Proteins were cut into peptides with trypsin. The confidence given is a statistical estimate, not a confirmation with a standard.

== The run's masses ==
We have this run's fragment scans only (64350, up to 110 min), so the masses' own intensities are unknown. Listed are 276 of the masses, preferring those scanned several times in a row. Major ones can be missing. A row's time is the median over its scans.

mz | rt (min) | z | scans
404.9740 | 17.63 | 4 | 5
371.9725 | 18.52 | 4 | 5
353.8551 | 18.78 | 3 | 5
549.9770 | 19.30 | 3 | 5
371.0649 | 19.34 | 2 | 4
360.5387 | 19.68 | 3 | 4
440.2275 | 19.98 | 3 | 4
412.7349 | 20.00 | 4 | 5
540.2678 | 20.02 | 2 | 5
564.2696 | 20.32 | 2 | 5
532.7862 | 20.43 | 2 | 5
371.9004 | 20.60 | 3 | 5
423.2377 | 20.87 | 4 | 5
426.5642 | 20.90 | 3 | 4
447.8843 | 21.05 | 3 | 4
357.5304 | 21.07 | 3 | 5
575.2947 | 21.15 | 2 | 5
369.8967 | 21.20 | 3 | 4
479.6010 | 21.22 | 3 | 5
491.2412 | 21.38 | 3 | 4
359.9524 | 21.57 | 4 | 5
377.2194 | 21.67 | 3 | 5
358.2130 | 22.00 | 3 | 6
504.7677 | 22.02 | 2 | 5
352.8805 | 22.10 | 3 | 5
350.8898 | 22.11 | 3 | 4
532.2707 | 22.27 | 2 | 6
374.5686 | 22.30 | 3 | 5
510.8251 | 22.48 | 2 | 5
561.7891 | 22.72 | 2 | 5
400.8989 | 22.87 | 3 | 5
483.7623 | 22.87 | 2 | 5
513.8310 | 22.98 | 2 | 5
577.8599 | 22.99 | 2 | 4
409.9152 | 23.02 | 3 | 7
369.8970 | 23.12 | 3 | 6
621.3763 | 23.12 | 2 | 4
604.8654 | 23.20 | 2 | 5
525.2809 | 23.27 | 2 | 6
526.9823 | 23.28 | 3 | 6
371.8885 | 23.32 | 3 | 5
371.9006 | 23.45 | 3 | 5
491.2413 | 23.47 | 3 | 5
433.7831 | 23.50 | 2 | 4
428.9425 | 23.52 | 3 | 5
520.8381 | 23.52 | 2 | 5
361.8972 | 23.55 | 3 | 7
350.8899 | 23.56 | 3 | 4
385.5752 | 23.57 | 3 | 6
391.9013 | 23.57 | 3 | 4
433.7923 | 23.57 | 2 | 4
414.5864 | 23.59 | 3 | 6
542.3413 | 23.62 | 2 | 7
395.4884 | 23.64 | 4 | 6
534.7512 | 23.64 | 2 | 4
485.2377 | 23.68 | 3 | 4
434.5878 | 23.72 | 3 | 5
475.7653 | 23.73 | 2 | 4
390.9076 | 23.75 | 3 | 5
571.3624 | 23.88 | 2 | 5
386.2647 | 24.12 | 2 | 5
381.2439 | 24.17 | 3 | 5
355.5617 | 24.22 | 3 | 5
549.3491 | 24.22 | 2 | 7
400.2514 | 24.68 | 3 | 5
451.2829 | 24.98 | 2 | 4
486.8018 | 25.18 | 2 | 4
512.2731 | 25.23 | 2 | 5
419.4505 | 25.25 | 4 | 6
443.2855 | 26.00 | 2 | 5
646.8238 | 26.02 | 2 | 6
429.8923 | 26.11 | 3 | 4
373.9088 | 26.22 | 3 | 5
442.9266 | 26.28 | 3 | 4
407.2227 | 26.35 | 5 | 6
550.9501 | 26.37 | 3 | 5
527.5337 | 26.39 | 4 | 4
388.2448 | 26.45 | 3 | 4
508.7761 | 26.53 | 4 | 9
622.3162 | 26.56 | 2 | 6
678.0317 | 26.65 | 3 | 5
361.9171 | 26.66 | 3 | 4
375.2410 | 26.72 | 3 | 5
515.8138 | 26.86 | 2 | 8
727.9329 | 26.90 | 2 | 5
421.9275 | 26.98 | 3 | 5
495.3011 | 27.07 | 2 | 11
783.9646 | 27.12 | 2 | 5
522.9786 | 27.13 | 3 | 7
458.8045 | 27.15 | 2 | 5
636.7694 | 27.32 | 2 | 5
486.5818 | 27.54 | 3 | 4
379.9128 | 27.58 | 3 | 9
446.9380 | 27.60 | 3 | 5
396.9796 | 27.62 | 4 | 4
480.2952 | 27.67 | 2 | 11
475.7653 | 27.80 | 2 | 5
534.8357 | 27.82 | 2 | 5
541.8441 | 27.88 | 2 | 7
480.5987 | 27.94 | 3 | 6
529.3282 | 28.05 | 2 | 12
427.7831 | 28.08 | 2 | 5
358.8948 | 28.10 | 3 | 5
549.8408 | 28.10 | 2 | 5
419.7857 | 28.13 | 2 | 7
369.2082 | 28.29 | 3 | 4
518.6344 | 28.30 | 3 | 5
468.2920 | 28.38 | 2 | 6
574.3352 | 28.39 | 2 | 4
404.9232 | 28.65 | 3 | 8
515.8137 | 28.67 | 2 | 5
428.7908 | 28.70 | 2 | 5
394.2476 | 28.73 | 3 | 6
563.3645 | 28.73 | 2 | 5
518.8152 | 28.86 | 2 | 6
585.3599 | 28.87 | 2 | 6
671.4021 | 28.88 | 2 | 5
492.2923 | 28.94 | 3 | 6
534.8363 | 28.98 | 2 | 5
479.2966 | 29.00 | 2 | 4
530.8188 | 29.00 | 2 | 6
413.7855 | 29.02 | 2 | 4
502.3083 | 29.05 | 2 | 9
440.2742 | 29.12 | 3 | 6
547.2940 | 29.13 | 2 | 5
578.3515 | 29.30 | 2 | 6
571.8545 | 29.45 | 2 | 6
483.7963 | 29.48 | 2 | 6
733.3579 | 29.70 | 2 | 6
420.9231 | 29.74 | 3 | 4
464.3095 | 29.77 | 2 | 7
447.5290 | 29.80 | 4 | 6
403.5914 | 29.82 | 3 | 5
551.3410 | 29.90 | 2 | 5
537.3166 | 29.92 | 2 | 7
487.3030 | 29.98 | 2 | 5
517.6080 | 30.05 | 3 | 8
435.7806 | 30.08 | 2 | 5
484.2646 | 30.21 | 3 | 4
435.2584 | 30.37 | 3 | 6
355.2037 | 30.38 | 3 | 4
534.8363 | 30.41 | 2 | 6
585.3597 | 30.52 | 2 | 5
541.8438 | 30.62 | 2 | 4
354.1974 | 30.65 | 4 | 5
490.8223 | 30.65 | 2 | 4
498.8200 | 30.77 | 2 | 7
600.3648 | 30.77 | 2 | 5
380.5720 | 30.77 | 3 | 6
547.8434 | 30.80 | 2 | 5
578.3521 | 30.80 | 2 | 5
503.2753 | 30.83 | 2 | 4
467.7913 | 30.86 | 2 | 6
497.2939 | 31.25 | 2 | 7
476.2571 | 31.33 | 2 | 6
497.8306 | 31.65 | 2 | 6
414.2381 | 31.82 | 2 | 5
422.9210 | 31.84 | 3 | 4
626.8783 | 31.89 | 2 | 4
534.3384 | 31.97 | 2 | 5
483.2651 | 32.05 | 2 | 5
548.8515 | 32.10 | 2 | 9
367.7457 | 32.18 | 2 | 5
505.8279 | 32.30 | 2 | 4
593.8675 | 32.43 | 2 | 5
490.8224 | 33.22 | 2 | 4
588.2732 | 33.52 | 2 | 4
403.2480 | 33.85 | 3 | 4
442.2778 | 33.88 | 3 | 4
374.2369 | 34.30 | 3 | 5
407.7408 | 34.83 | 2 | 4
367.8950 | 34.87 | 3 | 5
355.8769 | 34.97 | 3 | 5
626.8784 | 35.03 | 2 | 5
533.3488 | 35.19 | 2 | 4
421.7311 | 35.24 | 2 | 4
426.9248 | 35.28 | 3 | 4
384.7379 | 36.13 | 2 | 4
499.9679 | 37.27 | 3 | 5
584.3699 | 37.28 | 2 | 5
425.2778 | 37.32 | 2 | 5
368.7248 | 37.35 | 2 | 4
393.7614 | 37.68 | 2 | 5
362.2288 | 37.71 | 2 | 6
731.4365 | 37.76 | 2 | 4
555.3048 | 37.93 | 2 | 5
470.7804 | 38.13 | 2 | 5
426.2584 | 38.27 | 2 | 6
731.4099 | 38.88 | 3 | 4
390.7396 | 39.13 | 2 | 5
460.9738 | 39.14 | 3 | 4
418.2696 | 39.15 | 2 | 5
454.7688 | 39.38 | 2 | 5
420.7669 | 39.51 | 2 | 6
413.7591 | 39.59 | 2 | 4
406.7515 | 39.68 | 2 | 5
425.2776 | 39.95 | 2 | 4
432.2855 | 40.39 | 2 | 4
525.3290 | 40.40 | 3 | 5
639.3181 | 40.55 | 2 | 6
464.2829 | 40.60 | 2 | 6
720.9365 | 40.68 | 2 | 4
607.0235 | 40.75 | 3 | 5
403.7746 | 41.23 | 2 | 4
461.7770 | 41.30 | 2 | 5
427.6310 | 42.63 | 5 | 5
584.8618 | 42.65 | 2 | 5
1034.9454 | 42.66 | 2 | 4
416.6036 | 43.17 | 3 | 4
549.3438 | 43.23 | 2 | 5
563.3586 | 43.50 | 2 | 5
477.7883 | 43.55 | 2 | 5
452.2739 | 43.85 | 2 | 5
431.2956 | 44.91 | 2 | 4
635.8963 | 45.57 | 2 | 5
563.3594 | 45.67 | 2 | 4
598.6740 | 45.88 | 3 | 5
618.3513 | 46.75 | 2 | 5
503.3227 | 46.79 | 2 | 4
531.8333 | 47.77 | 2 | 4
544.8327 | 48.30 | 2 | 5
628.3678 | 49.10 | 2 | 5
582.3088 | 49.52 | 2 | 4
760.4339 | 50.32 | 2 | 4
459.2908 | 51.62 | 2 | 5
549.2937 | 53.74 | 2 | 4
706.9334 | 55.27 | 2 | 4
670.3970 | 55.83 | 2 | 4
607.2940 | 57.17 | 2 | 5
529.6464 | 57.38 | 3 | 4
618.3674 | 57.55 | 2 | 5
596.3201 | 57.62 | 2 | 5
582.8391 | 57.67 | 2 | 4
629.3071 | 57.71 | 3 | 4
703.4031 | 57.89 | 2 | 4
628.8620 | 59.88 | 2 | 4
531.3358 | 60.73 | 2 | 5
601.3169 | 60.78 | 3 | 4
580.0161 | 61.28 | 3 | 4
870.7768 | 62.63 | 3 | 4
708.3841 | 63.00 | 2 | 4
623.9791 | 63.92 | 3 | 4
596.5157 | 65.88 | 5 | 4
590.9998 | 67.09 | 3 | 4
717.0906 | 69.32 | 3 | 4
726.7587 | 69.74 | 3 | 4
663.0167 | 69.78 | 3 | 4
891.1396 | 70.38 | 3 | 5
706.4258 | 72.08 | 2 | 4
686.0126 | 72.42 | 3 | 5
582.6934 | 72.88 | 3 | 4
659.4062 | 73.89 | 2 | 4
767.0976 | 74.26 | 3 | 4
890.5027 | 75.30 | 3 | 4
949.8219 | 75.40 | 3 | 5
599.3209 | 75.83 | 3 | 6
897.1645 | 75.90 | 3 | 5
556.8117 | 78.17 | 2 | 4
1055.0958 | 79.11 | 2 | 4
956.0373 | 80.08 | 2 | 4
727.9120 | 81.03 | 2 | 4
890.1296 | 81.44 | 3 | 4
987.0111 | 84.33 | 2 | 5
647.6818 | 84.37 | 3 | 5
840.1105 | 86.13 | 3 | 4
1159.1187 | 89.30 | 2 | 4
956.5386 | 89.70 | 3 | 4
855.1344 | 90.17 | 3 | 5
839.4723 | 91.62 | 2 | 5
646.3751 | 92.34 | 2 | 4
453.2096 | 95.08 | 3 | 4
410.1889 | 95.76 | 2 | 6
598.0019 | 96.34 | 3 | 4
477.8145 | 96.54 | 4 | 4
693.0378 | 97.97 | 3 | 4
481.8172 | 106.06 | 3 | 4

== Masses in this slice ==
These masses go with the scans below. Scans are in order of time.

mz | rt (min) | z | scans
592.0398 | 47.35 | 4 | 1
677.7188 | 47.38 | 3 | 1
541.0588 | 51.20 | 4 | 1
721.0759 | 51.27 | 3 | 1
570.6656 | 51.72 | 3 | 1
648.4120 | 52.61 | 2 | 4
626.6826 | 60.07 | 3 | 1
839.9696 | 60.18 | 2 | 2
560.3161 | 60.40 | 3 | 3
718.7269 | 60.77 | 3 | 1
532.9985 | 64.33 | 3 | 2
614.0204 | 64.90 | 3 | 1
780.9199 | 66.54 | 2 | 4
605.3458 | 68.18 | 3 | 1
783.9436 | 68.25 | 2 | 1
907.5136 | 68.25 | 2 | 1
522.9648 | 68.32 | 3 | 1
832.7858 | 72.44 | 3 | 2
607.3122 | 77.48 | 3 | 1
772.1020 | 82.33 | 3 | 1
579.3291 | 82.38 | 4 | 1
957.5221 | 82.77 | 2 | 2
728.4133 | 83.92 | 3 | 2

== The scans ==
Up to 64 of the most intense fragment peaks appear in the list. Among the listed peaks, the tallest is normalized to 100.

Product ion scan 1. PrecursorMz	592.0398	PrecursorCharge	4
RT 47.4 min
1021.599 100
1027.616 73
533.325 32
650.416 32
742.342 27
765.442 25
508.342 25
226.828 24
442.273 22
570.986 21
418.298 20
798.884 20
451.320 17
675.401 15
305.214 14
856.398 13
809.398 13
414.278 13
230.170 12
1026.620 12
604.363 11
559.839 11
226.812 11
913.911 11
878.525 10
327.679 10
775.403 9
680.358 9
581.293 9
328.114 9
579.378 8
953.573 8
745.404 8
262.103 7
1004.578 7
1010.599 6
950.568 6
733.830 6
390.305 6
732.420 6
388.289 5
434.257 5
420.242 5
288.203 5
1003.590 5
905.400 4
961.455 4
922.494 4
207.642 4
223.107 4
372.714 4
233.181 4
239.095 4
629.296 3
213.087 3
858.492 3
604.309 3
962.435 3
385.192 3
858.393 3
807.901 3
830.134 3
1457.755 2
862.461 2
Candidates, best first:
  (+304.21)-HPN(+0.98)DIPENERDYYLER	highly likely, 85%
Ion assignments: tag ion = 305.214; b3^2 = 327.679; b4^2 = 385.192; a1 = 414.278; b1 = 442.273; y9^2 = 629.296; y11-NH3^2 = 733.830; y11^2 = 742.342; y12^2 = 798.884; y13^2 = 856.398; y6 = 858.393; y14-NH3^2 = 905.400; y14^2 = 913.911; y15^2 = 962.435

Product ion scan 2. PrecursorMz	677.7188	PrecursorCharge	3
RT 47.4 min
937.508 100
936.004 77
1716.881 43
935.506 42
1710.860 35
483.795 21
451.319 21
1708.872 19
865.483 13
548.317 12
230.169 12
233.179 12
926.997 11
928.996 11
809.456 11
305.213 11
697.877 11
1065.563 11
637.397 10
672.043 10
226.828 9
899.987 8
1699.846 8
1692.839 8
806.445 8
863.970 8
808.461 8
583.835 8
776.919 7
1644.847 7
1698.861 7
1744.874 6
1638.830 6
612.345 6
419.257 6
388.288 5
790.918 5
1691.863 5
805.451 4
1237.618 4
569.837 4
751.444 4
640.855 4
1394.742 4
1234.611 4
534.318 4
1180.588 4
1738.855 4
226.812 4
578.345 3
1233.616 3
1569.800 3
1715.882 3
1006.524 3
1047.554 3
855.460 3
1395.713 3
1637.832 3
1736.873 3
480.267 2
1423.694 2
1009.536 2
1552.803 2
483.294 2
Candidates, best first:
  (+304.21)-NK(+304.21)DEAGGNWK(+304.21)	almost certain, 99%
Ion assignments: tag ion = 305.213; b1 = 419.257; y1 = 451.319; b3^2 = 483.795; b4^2 = 548.317; b5^2 = 583.835; b6^2 = 612.345; y2 = 637.397; b7^2 = 640.855; prec-NH3^3 = 672.043; b8^2 = 697.877; y3 = 751.444; b9^2 = 790.918; y4 = 808.461; y5 = 865.483; y7-H2O = 1047.554; y7 = 1065.563; y8 = 1180.588; b8 = 1394.742

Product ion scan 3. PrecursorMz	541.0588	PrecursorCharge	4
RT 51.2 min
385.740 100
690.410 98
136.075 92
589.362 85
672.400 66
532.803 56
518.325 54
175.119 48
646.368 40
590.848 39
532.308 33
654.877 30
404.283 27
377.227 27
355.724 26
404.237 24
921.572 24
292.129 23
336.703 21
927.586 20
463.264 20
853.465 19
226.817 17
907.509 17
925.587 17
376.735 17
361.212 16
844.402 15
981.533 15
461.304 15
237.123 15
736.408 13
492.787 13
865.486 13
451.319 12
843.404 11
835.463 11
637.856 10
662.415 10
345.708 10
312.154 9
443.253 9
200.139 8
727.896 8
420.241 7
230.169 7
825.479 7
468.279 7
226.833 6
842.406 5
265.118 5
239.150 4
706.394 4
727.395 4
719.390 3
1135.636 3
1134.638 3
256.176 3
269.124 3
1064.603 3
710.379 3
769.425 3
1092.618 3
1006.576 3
Candidates, best first:
  (+304.21)-VGGATYQVPVDVRPSRR	almost certain, 99%
Ion assignments: Y immonium = 136.075; y1 = 175.119; int TY-CO = 237.123; int VR = 256.176; int TY = 265.118; int YQ = 292.129; int PVD = 312.154; y9^3 = 361.212; y6-H2O^2 = 376.735; y6-NH3^2 = 377.227; y6^2 = 385.740; b1 = 404.283; y7^2 = 443.253; b2 = 461.304; y8^2 = 492.787; b3 = 518.325; y9-H2O^2 = 532.308; y9-NH3^2 = 532.803; b4 = 589.362; y10^2 = 590.848; y11-NH3^2 = 646.368; y11^2 = 654.877; a5 = 662.415; b5-H2O = 672.400; b5 = 690.410; y12-NH3^2 = 727.896; y12^2 = 736.408; a6 = 825.479; b6-H2O = 835.463; b6 = 853.465; b7 = 981.533; y9-NH3 = 1064.603

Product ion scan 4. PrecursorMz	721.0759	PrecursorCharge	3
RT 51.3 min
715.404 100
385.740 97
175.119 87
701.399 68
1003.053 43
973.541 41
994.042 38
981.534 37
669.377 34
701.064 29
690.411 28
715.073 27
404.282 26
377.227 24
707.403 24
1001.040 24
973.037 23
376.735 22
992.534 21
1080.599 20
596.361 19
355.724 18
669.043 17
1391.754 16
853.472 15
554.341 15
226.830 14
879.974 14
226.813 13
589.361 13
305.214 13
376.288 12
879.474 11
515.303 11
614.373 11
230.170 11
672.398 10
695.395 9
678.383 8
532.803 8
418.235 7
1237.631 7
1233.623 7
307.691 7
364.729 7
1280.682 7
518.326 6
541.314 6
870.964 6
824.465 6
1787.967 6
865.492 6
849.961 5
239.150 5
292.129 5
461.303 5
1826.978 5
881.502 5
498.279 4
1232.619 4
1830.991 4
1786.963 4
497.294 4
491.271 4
The same neutral mass as scan 3, at another charge and at about the same time. The peaks in common include scan 3's b2, b3, b4, b5, b6, b7, y1 and y6^2.
Candidates, best first:
  (+304.21)-VGGATYQVPVDVRPSRR	almost certain, 99%
Ion assignments: y1 = 175.119; int YQ = 292.129; tag ion = 305.214; a1 = 376.288; y6-H2O^2 = 376.735; y6-NH3^2 = 377.227; y6^2 = 385.740; b1 = 404.282; b2 = 461.303; y4-H2O = 497.294; y4-NH3 = 498.279; y4 = 515.303; b3 = 518.326; y9-NH3^2 = 532.803; y9^2 = 541.314; b4 = 589.361; b5-H2O = 672.398; b5 = 690.411; prec-H2O^3 = 715.073; prec-NH3^3 = 715.404; b6 = 853.472; y16-NH3^2 = 870.964; y16^2 = 879.474; y16^2+i = 879.974; b7 = 981.534; b8 = 1080.599; b11 = 1391.754; b15 = 1830.991

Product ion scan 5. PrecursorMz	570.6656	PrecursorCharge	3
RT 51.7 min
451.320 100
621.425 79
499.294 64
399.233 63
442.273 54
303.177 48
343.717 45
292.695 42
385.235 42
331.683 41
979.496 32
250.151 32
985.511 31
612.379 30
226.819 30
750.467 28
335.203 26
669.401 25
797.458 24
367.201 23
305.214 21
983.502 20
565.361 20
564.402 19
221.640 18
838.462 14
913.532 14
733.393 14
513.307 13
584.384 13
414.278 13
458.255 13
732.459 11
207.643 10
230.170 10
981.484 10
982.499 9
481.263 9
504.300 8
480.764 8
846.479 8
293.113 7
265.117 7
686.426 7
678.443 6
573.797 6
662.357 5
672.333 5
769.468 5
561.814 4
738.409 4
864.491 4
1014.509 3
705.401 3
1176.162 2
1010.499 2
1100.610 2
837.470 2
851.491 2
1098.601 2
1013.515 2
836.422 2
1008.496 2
Candidates, best first:
  (+304.21)-HGIGQYEGLK(+304.21)	almost certain, 99%
Ion assignments: b1^2 = 221.640; b2^2 = 250.151; int YE-CO = 265.117; int YE = 293.113; tag ion = 305.214; b4^2 = 335.203; b5^2 = 399.233; a1 = 414.278; b1 = 442.273; y1 = 451.320; b6^2 = 480.764; b6^2+i = 481.263; b2 = 499.294; y2 = 564.402; b8^2 = 573.797; a3 = 584.384; b3 = 612.379; y3 = 621.425; b4 = 669.401; y4-H2O = 732.459; y4 = 750.467; a5 = 769.468; b5 = 797.458; y5 = 913.532; y7 = 1098.601

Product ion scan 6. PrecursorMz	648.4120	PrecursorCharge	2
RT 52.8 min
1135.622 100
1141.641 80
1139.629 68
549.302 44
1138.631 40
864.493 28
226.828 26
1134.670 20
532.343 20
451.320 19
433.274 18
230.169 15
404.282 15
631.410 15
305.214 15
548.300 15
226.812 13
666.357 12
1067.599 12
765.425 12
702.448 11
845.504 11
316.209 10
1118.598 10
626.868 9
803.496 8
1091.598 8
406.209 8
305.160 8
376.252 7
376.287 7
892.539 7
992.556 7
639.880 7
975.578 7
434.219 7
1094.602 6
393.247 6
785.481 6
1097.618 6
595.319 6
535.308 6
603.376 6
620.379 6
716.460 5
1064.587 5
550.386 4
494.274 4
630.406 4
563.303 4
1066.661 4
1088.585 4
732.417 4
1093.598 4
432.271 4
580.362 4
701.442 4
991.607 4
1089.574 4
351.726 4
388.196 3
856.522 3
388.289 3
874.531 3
Candidates, best first:
  (+304.21)-AGVIAEK(+304.21)	less likely, 35%
Ion assignments: tag ion = 305.214; b1 = 376.252; b2 = 433.274; y1 = 451.320; b3 = 532.343; y2 = 580.362; b5 = 716.460; b6 = 845.504
Probable co-eluting peptide: (+304.21)-QVVATATFR [z=2] - y4 = 494.274; y5 = 595.319; b3 = 631.410; y6 = 666.357; b4 = 702.448; y7 = 765.425; b5 = 803.496; y8 = 864.493; b6 = 874.531; b7 = 975.578

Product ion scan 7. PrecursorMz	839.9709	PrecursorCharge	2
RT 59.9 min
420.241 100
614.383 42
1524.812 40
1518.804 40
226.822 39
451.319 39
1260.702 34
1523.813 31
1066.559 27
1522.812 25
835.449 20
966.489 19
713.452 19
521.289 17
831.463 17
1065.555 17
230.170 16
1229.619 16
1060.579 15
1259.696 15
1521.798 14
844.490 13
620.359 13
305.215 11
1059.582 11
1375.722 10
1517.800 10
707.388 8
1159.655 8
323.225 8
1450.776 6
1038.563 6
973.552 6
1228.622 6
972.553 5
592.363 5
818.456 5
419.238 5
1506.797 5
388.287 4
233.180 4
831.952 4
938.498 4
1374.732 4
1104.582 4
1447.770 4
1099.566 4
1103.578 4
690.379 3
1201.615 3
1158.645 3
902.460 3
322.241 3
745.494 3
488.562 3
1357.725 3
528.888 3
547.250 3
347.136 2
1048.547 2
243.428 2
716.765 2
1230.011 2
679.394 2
Candidates, best first:
  (+304.21)-NRFDEVYK(+304.21)	more likely than not, 70%
Ion assignments: tag ion = 305.215; b4^2 = 419.238; y1 = 451.319; y2 = 614.383; y3 = 713.452; prec-NH3^2 = 831.463; a5 = 938.498; b5 = 966.489; b6-NH3 = 1048.547; b6 = 1065.555; y6 = 1104.582; b7 = 1228.622; y7 = 1260.702

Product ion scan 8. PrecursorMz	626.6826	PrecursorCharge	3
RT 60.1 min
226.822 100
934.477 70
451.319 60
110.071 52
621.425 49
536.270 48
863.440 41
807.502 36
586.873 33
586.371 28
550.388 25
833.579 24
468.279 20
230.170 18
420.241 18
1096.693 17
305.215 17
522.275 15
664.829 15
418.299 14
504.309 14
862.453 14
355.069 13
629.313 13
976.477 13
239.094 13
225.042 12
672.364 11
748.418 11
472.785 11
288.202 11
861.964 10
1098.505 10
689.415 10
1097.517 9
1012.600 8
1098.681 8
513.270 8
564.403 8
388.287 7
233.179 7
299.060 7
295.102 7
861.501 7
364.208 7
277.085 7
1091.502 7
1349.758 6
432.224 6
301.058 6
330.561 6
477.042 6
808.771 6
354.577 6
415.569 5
Candidates, best first:
  (+304.21)-ISGADDAHWAVK(+304.21)	almost certain, 99%
Ion assignments: H immonium = 110.071; tag ion = 305.215; b1 = 418.299; y1 = 451.319; y5^2 = 472.785; b8^2 = 536.270; y2 = 550.388; y3 = 621.425; b9^2 = 629.313; b10^2 = 664.829; b5 = 748.418; y4 = 807.502; b6 = 863.440; b7 = 934.477

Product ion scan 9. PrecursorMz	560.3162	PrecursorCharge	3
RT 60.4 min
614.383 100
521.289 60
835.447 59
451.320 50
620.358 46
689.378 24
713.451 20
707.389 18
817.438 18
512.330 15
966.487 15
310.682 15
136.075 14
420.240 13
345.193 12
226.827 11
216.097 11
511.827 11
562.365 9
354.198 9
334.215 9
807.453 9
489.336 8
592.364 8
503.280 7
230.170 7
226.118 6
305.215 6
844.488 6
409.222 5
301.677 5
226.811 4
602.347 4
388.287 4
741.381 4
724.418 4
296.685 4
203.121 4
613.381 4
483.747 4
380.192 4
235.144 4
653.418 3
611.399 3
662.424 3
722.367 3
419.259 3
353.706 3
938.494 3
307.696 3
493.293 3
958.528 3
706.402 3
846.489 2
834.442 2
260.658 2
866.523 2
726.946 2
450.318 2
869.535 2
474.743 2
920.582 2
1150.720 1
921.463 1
Candidates, best first: no confident match

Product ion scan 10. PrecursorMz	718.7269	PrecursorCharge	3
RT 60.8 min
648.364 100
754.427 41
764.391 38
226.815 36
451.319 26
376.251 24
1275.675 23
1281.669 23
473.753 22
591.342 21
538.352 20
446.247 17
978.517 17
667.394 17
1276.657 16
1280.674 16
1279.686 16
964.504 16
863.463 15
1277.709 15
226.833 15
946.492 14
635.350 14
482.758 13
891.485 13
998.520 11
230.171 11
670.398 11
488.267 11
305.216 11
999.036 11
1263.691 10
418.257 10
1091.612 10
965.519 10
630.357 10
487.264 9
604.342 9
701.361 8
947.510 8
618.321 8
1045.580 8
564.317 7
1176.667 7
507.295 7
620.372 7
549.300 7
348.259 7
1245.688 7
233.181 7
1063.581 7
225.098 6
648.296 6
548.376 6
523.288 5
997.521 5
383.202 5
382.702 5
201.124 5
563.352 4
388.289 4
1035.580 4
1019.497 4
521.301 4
Candidates, best first:
  (+304.21)-AMGAEVTVLSHSESK(+304.21)	almost certain, 99%
Ion assignments: tag ion = 305.216; a1 = 348.259; b1 = 376.251; y5^2 = 446.247; y1 = 451.319; b2 = 507.295; y2 = 538.352; b3 = 564.317; b4 = 635.350; y3 = 667.394; y4 = 754.427; b5 = 764.391; b6 = 863.463; y5 = 891.485; b7-H2O = 946.492; b7 = 964.504; y6 = 978.517; a8 = 1035.580; b8-H2O = 1045.580; b8 = 1063.581; y7 = 1091.612; b9 = 1176.667; b10-H2O = 1245.688; b10 = 1263.691

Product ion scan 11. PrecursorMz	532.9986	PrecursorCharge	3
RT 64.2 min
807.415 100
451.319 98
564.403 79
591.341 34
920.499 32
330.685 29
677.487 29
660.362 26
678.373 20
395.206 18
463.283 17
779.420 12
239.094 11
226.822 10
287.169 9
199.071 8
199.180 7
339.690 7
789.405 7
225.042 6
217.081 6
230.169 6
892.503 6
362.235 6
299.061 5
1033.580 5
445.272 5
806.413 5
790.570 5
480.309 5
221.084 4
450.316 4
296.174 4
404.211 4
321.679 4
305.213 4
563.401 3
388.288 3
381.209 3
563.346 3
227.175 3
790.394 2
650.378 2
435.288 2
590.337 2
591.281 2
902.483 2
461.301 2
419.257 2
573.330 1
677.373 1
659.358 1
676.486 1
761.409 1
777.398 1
Candidates, best first:
  (+304.21)-GTQSELLIK(+304.21)	almost certain, 99%
Ion assignments: int SE-H2O = 199.071; int LL-CO = 199.180; int SE = 217.081; int LL = 227.175; tag ion = 305.213; b1 = 362.235; a2 = 435.288; b2-H2O = 445.272; y1 = 451.319; b2 = 463.283; a3 = 563.346; y2 = 564.403; b3-H2O = 573.330; b3 = 591.341; a4 = 650.378; b4-H2O = 660.362; y3 = 677.487; b4 = 678.373; a5 = 779.420; b5-H2O = 789.405; b5-NH3 = 790.394; y4 = 790.570; b5 = 807.415; a6 = 892.503; b6-H2O = 902.483; b6 = 920.499; b7 = 1033.580

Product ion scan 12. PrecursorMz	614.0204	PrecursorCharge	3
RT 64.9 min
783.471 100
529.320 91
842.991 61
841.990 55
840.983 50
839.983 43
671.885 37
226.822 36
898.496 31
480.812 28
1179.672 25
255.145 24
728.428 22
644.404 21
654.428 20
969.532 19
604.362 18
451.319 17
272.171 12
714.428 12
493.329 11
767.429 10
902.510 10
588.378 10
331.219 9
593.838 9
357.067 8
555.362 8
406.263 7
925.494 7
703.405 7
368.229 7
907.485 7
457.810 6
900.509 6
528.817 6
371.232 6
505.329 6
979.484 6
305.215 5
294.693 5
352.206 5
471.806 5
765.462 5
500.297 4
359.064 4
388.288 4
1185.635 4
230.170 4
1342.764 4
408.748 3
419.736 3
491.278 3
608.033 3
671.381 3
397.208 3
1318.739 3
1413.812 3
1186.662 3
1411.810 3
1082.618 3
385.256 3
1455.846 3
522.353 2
Candidates, best first:
  (+304.21)-GELYASVIDHK(+304.21)	about even, 60%
  (+304.21)-GEIYASVIDHK(+304.21)	less likely, 30%
Ion assignments (top candidate): y2^2 = 294.693; tag ion = 305.215; y3^2 = 352.206; y4^2 = 408.748; y1 = 451.319; b2 = 491.278; y2 = 588.378; b3 = 604.362; y3 = 703.405; b4 = 767.429; b6-H2O = 907.485; b6 = 925.494

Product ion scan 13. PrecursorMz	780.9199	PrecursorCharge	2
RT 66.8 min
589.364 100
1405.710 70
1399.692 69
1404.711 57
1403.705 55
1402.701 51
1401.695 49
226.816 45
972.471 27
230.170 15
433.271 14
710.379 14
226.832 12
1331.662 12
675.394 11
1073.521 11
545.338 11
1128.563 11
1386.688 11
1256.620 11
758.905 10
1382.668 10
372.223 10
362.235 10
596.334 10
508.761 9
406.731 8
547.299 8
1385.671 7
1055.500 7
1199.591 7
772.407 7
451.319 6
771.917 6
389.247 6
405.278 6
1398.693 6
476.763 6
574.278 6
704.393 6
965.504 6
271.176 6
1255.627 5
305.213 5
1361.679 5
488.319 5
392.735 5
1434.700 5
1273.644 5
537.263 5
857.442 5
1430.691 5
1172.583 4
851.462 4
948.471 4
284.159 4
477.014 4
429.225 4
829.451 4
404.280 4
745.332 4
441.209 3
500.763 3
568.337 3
Candidates, best first:
  (+304.21)-GAYNFDTVTLR	almost certain, 99%
Ion assignments: y2-NH3 = 271.176; tag ion = 305.213; b1 = 362.235; y3-NH3 = 372.223; y3 = 389.247; a2 = 405.278; b2 = 433.271; y4 = 488.319; a3 = 568.337; y5 = 589.364; b3 = 596.334; y6 = 704.393; b4 = 710.379; prec-H2O^2 = 771.917; prec-NH3^2 = 772.407; a5 = 829.451; y7 = 851.462; b5 = 857.442; y8-NH3 = 948.471; y8 = 965.504; b6 = 972.471; b7-H2O = 1055.500; b7 = 1073.521; y9 = 1128.563; b8 = 1172.583; y10 = 1199.591; b9-H2O = 1255.627; b9-NH3 = 1256.620; b9 = 1273.644

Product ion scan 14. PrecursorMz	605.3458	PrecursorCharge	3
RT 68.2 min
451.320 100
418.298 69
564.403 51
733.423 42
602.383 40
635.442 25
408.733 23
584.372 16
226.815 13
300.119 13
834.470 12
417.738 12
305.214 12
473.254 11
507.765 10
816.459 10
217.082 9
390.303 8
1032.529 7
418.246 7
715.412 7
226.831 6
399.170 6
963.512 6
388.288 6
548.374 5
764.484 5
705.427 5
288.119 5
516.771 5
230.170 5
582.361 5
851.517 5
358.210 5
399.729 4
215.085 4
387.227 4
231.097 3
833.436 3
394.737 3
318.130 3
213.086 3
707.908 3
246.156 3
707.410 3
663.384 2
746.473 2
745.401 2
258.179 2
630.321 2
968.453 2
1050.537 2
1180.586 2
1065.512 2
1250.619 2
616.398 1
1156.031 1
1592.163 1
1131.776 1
Candidates, best first:
  (+304.21)-LPSMTESEAIK(+304.21)	almost certain, 99%
Ion assignments: int TE-H2O = 213.086; int ES = 217.082; int TE = 231.097; int SEA = 288.119; int TES-H2O = 300.119; tag ion = 305.214; int TES = 318.130; a1 = 390.303; b1 = 418.298; y1 = 451.320; y2 = 564.403; b3-H2O = 584.372; b3 = 602.383; y3 = 635.442; a4 = 705.427; b4-H2O = 715.412; b4 = 733.423; y4-H2O = 746.473; y4 = 764.484; b5-H2O = 816.459; b5 = 834.470; y5 = 851.517; b6 = 963.512; b7-H2O = 1032.529; b7 = 1050.537; b9 = 1250.619

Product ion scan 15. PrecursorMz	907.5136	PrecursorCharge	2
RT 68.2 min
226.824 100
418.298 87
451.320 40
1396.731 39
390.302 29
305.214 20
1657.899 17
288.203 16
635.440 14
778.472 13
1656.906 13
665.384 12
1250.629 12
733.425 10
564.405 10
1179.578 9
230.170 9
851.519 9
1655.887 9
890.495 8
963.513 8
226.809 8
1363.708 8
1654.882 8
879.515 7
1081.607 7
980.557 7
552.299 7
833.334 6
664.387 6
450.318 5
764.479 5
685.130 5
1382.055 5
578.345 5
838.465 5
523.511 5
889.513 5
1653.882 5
The same neutral mass as scan 14, in a different charge state and at about the same time. Shared peaks include that scan's b4, b6, b9, y1, y2, y3, y4 and y5.
Candidates, best first:
  (+304.21)-LPSMTESEAIK(+304.21)	almost certain, 99%
Ion assignments: tag ion = 305.214; a1 = 390.302; b1 = 418.298; y1 = 451.320; y2 = 564.405; y3 = 635.440; b4 = 733.425; y4 = 764.479; y5 = 851.519; b6 = 963.513; y6 = 980.557; y7 = 1081.607; b8 = 1179.578; b9 = 1250.629; b10 = 1363.708; y10 = 1396.731

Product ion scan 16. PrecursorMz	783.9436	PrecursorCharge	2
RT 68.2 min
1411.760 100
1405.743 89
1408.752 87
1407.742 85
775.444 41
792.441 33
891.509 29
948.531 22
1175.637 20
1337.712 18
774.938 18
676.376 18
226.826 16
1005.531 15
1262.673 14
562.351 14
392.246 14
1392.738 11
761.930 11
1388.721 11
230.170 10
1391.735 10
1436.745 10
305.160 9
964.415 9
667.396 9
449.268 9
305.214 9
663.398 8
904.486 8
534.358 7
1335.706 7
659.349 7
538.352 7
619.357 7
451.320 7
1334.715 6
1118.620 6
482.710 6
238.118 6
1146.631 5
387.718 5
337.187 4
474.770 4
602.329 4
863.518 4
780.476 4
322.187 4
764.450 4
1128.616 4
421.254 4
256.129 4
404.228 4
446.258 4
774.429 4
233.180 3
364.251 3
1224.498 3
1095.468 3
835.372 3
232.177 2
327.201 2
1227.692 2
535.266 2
Candidates, best first:
  (+304.21)-SGLTEVGPTVFR	almost certain, 99%
Ion assignments: int GPT-H2O = 238.118; int GPT = 256.129; y2-NH3 = 305.160; tag ion = 305.214; y2 = 322.187; a1 = 364.251; b1 = 392.246; y3-NH3 = 404.228; y3 = 421.254; b2 = 449.268; a3 = 534.358; b3 = 562.351; y5-NH3 = 602.329; y5 = 619.357; y6-NH3 = 659.349; b4 = 663.398; y6 = 676.376; a5 = 764.450; b5-H2O = 774.429; prec-H2O^2 = 774.938; y7 = 775.444; b5 = 792.441; a6 = 863.518; b6 = 891.509; y8 = 904.486; b7 = 948.531; y9 = 1005.531; y10 = 1118.620; b9-H2O = 1128.616; b9 = 1146.631; y11 = 1175.637; b10-H2O = 1227.692

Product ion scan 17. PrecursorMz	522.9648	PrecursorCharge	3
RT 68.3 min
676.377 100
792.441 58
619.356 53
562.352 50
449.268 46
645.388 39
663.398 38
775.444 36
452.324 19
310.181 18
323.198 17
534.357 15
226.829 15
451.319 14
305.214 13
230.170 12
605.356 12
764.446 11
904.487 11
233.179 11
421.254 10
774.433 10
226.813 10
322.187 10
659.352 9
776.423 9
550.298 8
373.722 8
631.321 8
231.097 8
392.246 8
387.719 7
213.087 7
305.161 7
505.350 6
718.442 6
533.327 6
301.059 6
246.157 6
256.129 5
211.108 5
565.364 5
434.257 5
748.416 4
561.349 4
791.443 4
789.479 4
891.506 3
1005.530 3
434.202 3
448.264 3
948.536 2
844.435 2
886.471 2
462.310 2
Same neutral mass as scan 16, in a different charge state and at about the same time. The peaks in common include scan 16's b7, y2, y3, y5, y6, y7, y8 and y9.
Candidates, best first:
  (+304.21)-SGLTEVGPTVFR	almost certain, 99%
Ion assignments: int TE-H2O = 213.087; int TE = 231.097; int GPT = 256.129; y2-NH3 = 305.161; tag ion = 305.214; y5^2 = 310.181; y2 = 322.187; b1 = 392.246; y3 = 421.254; b2 = 449.268; a3 = 534.357; b3 = 562.352; y5 = 619.356; b4-H2O = 645.388; y6-NH3 = 659.352; b4 = 663.398; y6 = 676.377; a5 = 764.446; b5-H2O = 774.433; y7 = 775.444; b5 = 792.441; y8-H2O = 886.471; b6 = 891.506; y8 = 904.487; b7 = 948.536; y9 = 1005.530

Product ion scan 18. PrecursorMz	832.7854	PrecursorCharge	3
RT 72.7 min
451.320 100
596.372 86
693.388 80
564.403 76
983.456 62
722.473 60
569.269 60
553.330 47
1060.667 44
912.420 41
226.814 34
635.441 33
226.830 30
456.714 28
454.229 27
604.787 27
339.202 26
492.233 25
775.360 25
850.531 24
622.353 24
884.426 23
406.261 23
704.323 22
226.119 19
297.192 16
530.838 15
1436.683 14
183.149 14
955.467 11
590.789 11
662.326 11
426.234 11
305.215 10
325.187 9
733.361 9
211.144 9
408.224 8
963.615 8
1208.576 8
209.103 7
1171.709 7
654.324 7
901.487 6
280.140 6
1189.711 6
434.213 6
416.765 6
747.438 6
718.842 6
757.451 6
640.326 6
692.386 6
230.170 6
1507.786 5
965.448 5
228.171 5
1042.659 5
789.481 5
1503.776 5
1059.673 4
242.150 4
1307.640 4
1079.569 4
Candidates, best first:
  (+304.21)-TFC(+47.98)AHAPGAVEPLQSAIK(+304.21)	highly likely, 90%
Ion assignments: int PL-CO = 183.149; int AH = 209.103; int PL = 211.144; int APG = 226.119; int LQ = 242.150; int AHA = 280.140; tag ion = 305.215; int PGAV = 325.187; int PLQ = 339.202; b1 = 406.261; y5-H2O^2 = 416.765; int PLQS = 426.234; y1 = 451.320; int PGAVE = 454.229; b5^2 = 456.714; b6^2 = 492.233; y7^2 = 530.838; b2 = 553.330; y2 = 564.403; b8^2 = 569.269; b9^2 = 604.787; y3 = 635.441; b10^2 = 654.324; b3 = 704.323; b11^2 = 718.842; y4 = 722.473; y12^2 = 757.451; b4 = 775.360; y5 = 850.531; a5 = 884.426; b5 = 912.420; a6 = 955.467; y6 = 963.615; b6-H2O = 965.448; b6 = 983.456; y7-H2O = 1042.659; y7 = 1060.667; y8-H2O = 1171.709; y8 = 1189.711; b9 = 1208.576; b10 = 1307.640; b11 = 1436.683

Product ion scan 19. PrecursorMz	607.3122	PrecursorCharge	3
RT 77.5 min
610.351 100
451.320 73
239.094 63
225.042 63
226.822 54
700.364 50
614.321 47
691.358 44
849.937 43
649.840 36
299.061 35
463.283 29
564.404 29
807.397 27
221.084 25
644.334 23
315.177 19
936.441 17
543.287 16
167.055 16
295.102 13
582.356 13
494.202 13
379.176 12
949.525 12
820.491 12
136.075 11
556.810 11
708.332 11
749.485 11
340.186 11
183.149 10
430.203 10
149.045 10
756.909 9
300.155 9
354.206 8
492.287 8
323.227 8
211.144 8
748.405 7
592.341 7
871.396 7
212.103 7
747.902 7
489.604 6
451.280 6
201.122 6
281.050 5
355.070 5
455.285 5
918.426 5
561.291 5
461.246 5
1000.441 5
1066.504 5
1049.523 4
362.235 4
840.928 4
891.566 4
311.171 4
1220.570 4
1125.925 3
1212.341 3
Candidates, best first:
  (+304.21)-GTFPLEYTLDGM(+15.99)R	almost certain, 99%
Ion assignments: Y immonium = 136.075; y4-NH3^2 = 239.094; y3-CH4SO = 315.177; int PLE = 340.186; b1 = 362.235; y3 = 379.176; y4-CH4SO = 430.203; b2 = 463.283; y4 = 494.202; y5-CH4SO = 543.287; a3 = 582.356; b3-H2O = 592.341; b3 = 610.351; y6-CH4SO = 644.334; y6 = 708.332; y7-CH4SO = 807.397; b5 = 820.491; y7 = 871.396; y8-CH4SO = 936.441; b6 = 949.525; y8 = 1000.441; y9-CH4SO = 1049.523

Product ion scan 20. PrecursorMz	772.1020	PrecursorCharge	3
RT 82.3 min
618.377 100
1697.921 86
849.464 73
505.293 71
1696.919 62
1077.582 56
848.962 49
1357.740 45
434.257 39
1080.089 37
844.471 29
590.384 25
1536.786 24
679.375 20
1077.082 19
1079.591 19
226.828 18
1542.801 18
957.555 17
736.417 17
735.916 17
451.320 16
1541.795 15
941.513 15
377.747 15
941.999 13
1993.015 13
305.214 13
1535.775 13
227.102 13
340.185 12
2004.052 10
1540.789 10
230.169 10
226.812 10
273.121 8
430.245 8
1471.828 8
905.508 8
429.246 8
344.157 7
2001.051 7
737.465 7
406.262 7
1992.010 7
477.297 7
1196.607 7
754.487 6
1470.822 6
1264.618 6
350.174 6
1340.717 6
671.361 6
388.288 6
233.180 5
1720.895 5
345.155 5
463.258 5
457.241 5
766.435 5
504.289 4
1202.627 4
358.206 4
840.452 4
Candidates, best first:
  (+304.21)-EAIPELPTFEEFRK(+304.21)	almost certain, 99%
Ion assignments: int PE = 227.102; tag ion = 305.214; int IPE = 340.185; y3^2 = 377.747; a1 = 406.262; b1 = 434.257; y1 = 451.320; a2 = 477.297; b2 = 505.293; a3 = 590.384; b3 = 618.377; y8^2 = 679.375; y9^2 = 735.916; y9^2+i = 736.417; y3-NH3 = 737.465; y3 = 754.487; y11-NH3^2 = 840.452; b5 = 844.471; y11^2 = 848.962; y11^2+i = 849.464; y12^2 = 905.508; b6 = 957.555; y8-NH3 = 1340.717; y8 = 1357.740; y9 = 1470.822; y9+i = 1471.828; b11-H2O = 1542.801; y11 = 1696.919; y11+i = 1697.921

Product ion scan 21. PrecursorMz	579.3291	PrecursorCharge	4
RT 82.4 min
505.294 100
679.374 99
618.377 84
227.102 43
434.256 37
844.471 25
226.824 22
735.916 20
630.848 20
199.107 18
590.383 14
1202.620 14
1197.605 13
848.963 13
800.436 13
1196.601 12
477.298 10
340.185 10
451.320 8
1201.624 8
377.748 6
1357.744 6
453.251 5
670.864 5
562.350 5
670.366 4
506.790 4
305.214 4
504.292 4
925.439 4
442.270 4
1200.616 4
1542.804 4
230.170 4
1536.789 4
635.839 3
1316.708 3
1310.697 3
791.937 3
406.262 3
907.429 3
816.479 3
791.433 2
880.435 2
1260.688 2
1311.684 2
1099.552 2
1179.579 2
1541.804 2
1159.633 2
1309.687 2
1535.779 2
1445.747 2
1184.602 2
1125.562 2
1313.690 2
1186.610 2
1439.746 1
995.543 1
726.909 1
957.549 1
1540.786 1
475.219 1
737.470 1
Same neutral mass as scan 20, at another charge and at about the same time. The peaks in common include scan 20's b5, b6, y1, y3^2, y8, y8^2, y9^2 and y11^2.
Candidates, best first:
  (+304.21)-EAIPELPTFEEFRK(+304.21)	almost certain, 99%
Ion assignments: int PT = 199.107; int PE = 227.102; tag ion = 305.214; int IPE = 340.185; y3^2 = 377.748; a1 = 406.262; b1 = 434.256; y4^2 = 442.270; y1 = 451.320; y8^3 = 453.251; int PTFE = 475.219; a2 = 477.298; b2 = 505.294; y5^2 = 506.790; a3 = 590.383; b3 = 618.377; y7^2 = 630.848; y8-H2O^2 = 670.366; y8-NH3^2 = 670.864; y8^2 = 679.374; y9-H2O^2 = 726.909; y9^2 = 735.916; y10-H2O^2 = 791.433; y10-H2O^2+i = 791.937; y10^2 = 800.436; a5 = 816.479; b5 = 844.471; y11^2 = 848.963; b6 = 957.549; y5-NH3 = 995.543; y6 = 1159.633; y7 = 1260.688; y8 = 1357.744; b11-H2O = 1542.804

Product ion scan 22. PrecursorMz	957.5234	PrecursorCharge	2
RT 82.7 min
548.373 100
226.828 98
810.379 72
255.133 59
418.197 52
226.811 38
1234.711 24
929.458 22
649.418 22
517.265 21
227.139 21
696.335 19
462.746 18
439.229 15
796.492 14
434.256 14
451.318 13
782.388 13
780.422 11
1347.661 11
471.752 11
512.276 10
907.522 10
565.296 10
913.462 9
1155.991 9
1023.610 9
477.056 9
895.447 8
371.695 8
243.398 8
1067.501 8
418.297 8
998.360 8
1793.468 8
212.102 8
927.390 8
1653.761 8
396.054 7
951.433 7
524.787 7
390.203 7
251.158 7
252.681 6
Candidates, best first: unassigned

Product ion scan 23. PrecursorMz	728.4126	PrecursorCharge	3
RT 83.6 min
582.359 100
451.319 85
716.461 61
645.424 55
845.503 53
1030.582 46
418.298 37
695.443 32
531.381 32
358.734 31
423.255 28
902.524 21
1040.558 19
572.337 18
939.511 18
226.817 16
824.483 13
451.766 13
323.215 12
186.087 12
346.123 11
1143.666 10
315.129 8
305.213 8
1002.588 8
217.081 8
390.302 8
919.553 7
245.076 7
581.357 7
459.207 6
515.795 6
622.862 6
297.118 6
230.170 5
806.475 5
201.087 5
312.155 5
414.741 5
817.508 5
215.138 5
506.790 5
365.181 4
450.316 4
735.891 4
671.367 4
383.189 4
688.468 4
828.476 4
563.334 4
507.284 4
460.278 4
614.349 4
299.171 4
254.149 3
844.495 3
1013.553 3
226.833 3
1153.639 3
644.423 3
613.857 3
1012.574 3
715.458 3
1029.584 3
Candidates, best first:
  (+304.21)-IINAEGQLTDELMK(+304.21)	almost certain, 99%
Ion assignments: int NA = 186.087; int AE = 201.087; int LT = 215.138; int TD = 217.081; int DE = 245.076; int NAE-H2O = 297.118; int INA = 299.171; tag ion = 305.213; int NAE = 315.129; int TDE = 346.123; a1 = 390.302; b1 = 418.298; y1 = 451.319; int LTDE = 459.207; b2 = 531.381; y2 = 582.359; b3 = 645.424; a4 = 688.468; y3 = 695.443; b4 = 716.461; y4-H2O = 806.475; a5 = 817.508; y4 = 824.483; b5-NH3 = 828.476; b5 = 845.503; b6 = 902.524; y5 = 939.511; a7 = 1002.588; b7-H2O = 1012.574; b7-NH3 = 1013.553; b7 = 1030.582; y6 = 1040.558; b8 = 1143.666; y7 = 1153.639

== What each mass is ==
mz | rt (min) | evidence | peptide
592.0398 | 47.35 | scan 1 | (+304.21)-HPN(+0.98)DIPENERDYYLER
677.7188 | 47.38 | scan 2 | (+304.21)-NK(+304.21)DEAGGNWK(+304.21)
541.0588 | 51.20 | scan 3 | (+304.21)-VGGATYQVPVDVRPSRR
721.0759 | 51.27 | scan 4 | (+304.21)-VGGATYQVPVDVRPSRR
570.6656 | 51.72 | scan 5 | (+304.21)-HGIGQYEGLK(+304.21)
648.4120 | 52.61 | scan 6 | (+304.21)-AGVIAEK(+304.21) (only a guess)
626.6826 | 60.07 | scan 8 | (+304.21)-ISGADDAHWAVK(+304.21)
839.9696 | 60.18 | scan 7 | (+304.21)-NRFDEVYK(+304.21) (uncertain)
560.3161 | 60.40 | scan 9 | unknown
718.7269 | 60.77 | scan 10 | (+304.21)-AMGAEVTVLSHSESK(+304.21)
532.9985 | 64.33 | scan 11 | (+304.21)-GTQSELLIK(+304.21)
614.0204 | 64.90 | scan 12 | (+304.21)-GELYASVIDHK(+304.21) (I or L uncertain)
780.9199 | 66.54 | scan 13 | (+304.21)-GAYNFDTVTLR
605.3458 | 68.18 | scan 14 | (+304.21)-LPSMTESEAIK(+304.21)
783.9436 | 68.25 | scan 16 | (+304.21)-SGLTEVGPTVFR
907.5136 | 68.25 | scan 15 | (+304.21)-LPSMTESEAIK(+304.21)
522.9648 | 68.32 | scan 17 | (+304.21)-SGLTEVGPTVFR
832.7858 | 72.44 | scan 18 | (+304.21)-TFC(+47.98)AHAPGAVEPLQSAIK(+304.21)
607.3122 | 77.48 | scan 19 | (+304.21)-GTFPLEYTLDGM(+15.99)R
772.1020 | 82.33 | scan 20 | (+304.21)-EAIPELPTFEEFRK(+304.21)
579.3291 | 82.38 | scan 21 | (+304.21)-EAIPELPTFEEFRK(+304.21)
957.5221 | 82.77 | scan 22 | unknown
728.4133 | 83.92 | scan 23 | (+304.21)-IINAEGQLTDELMK(+304.21)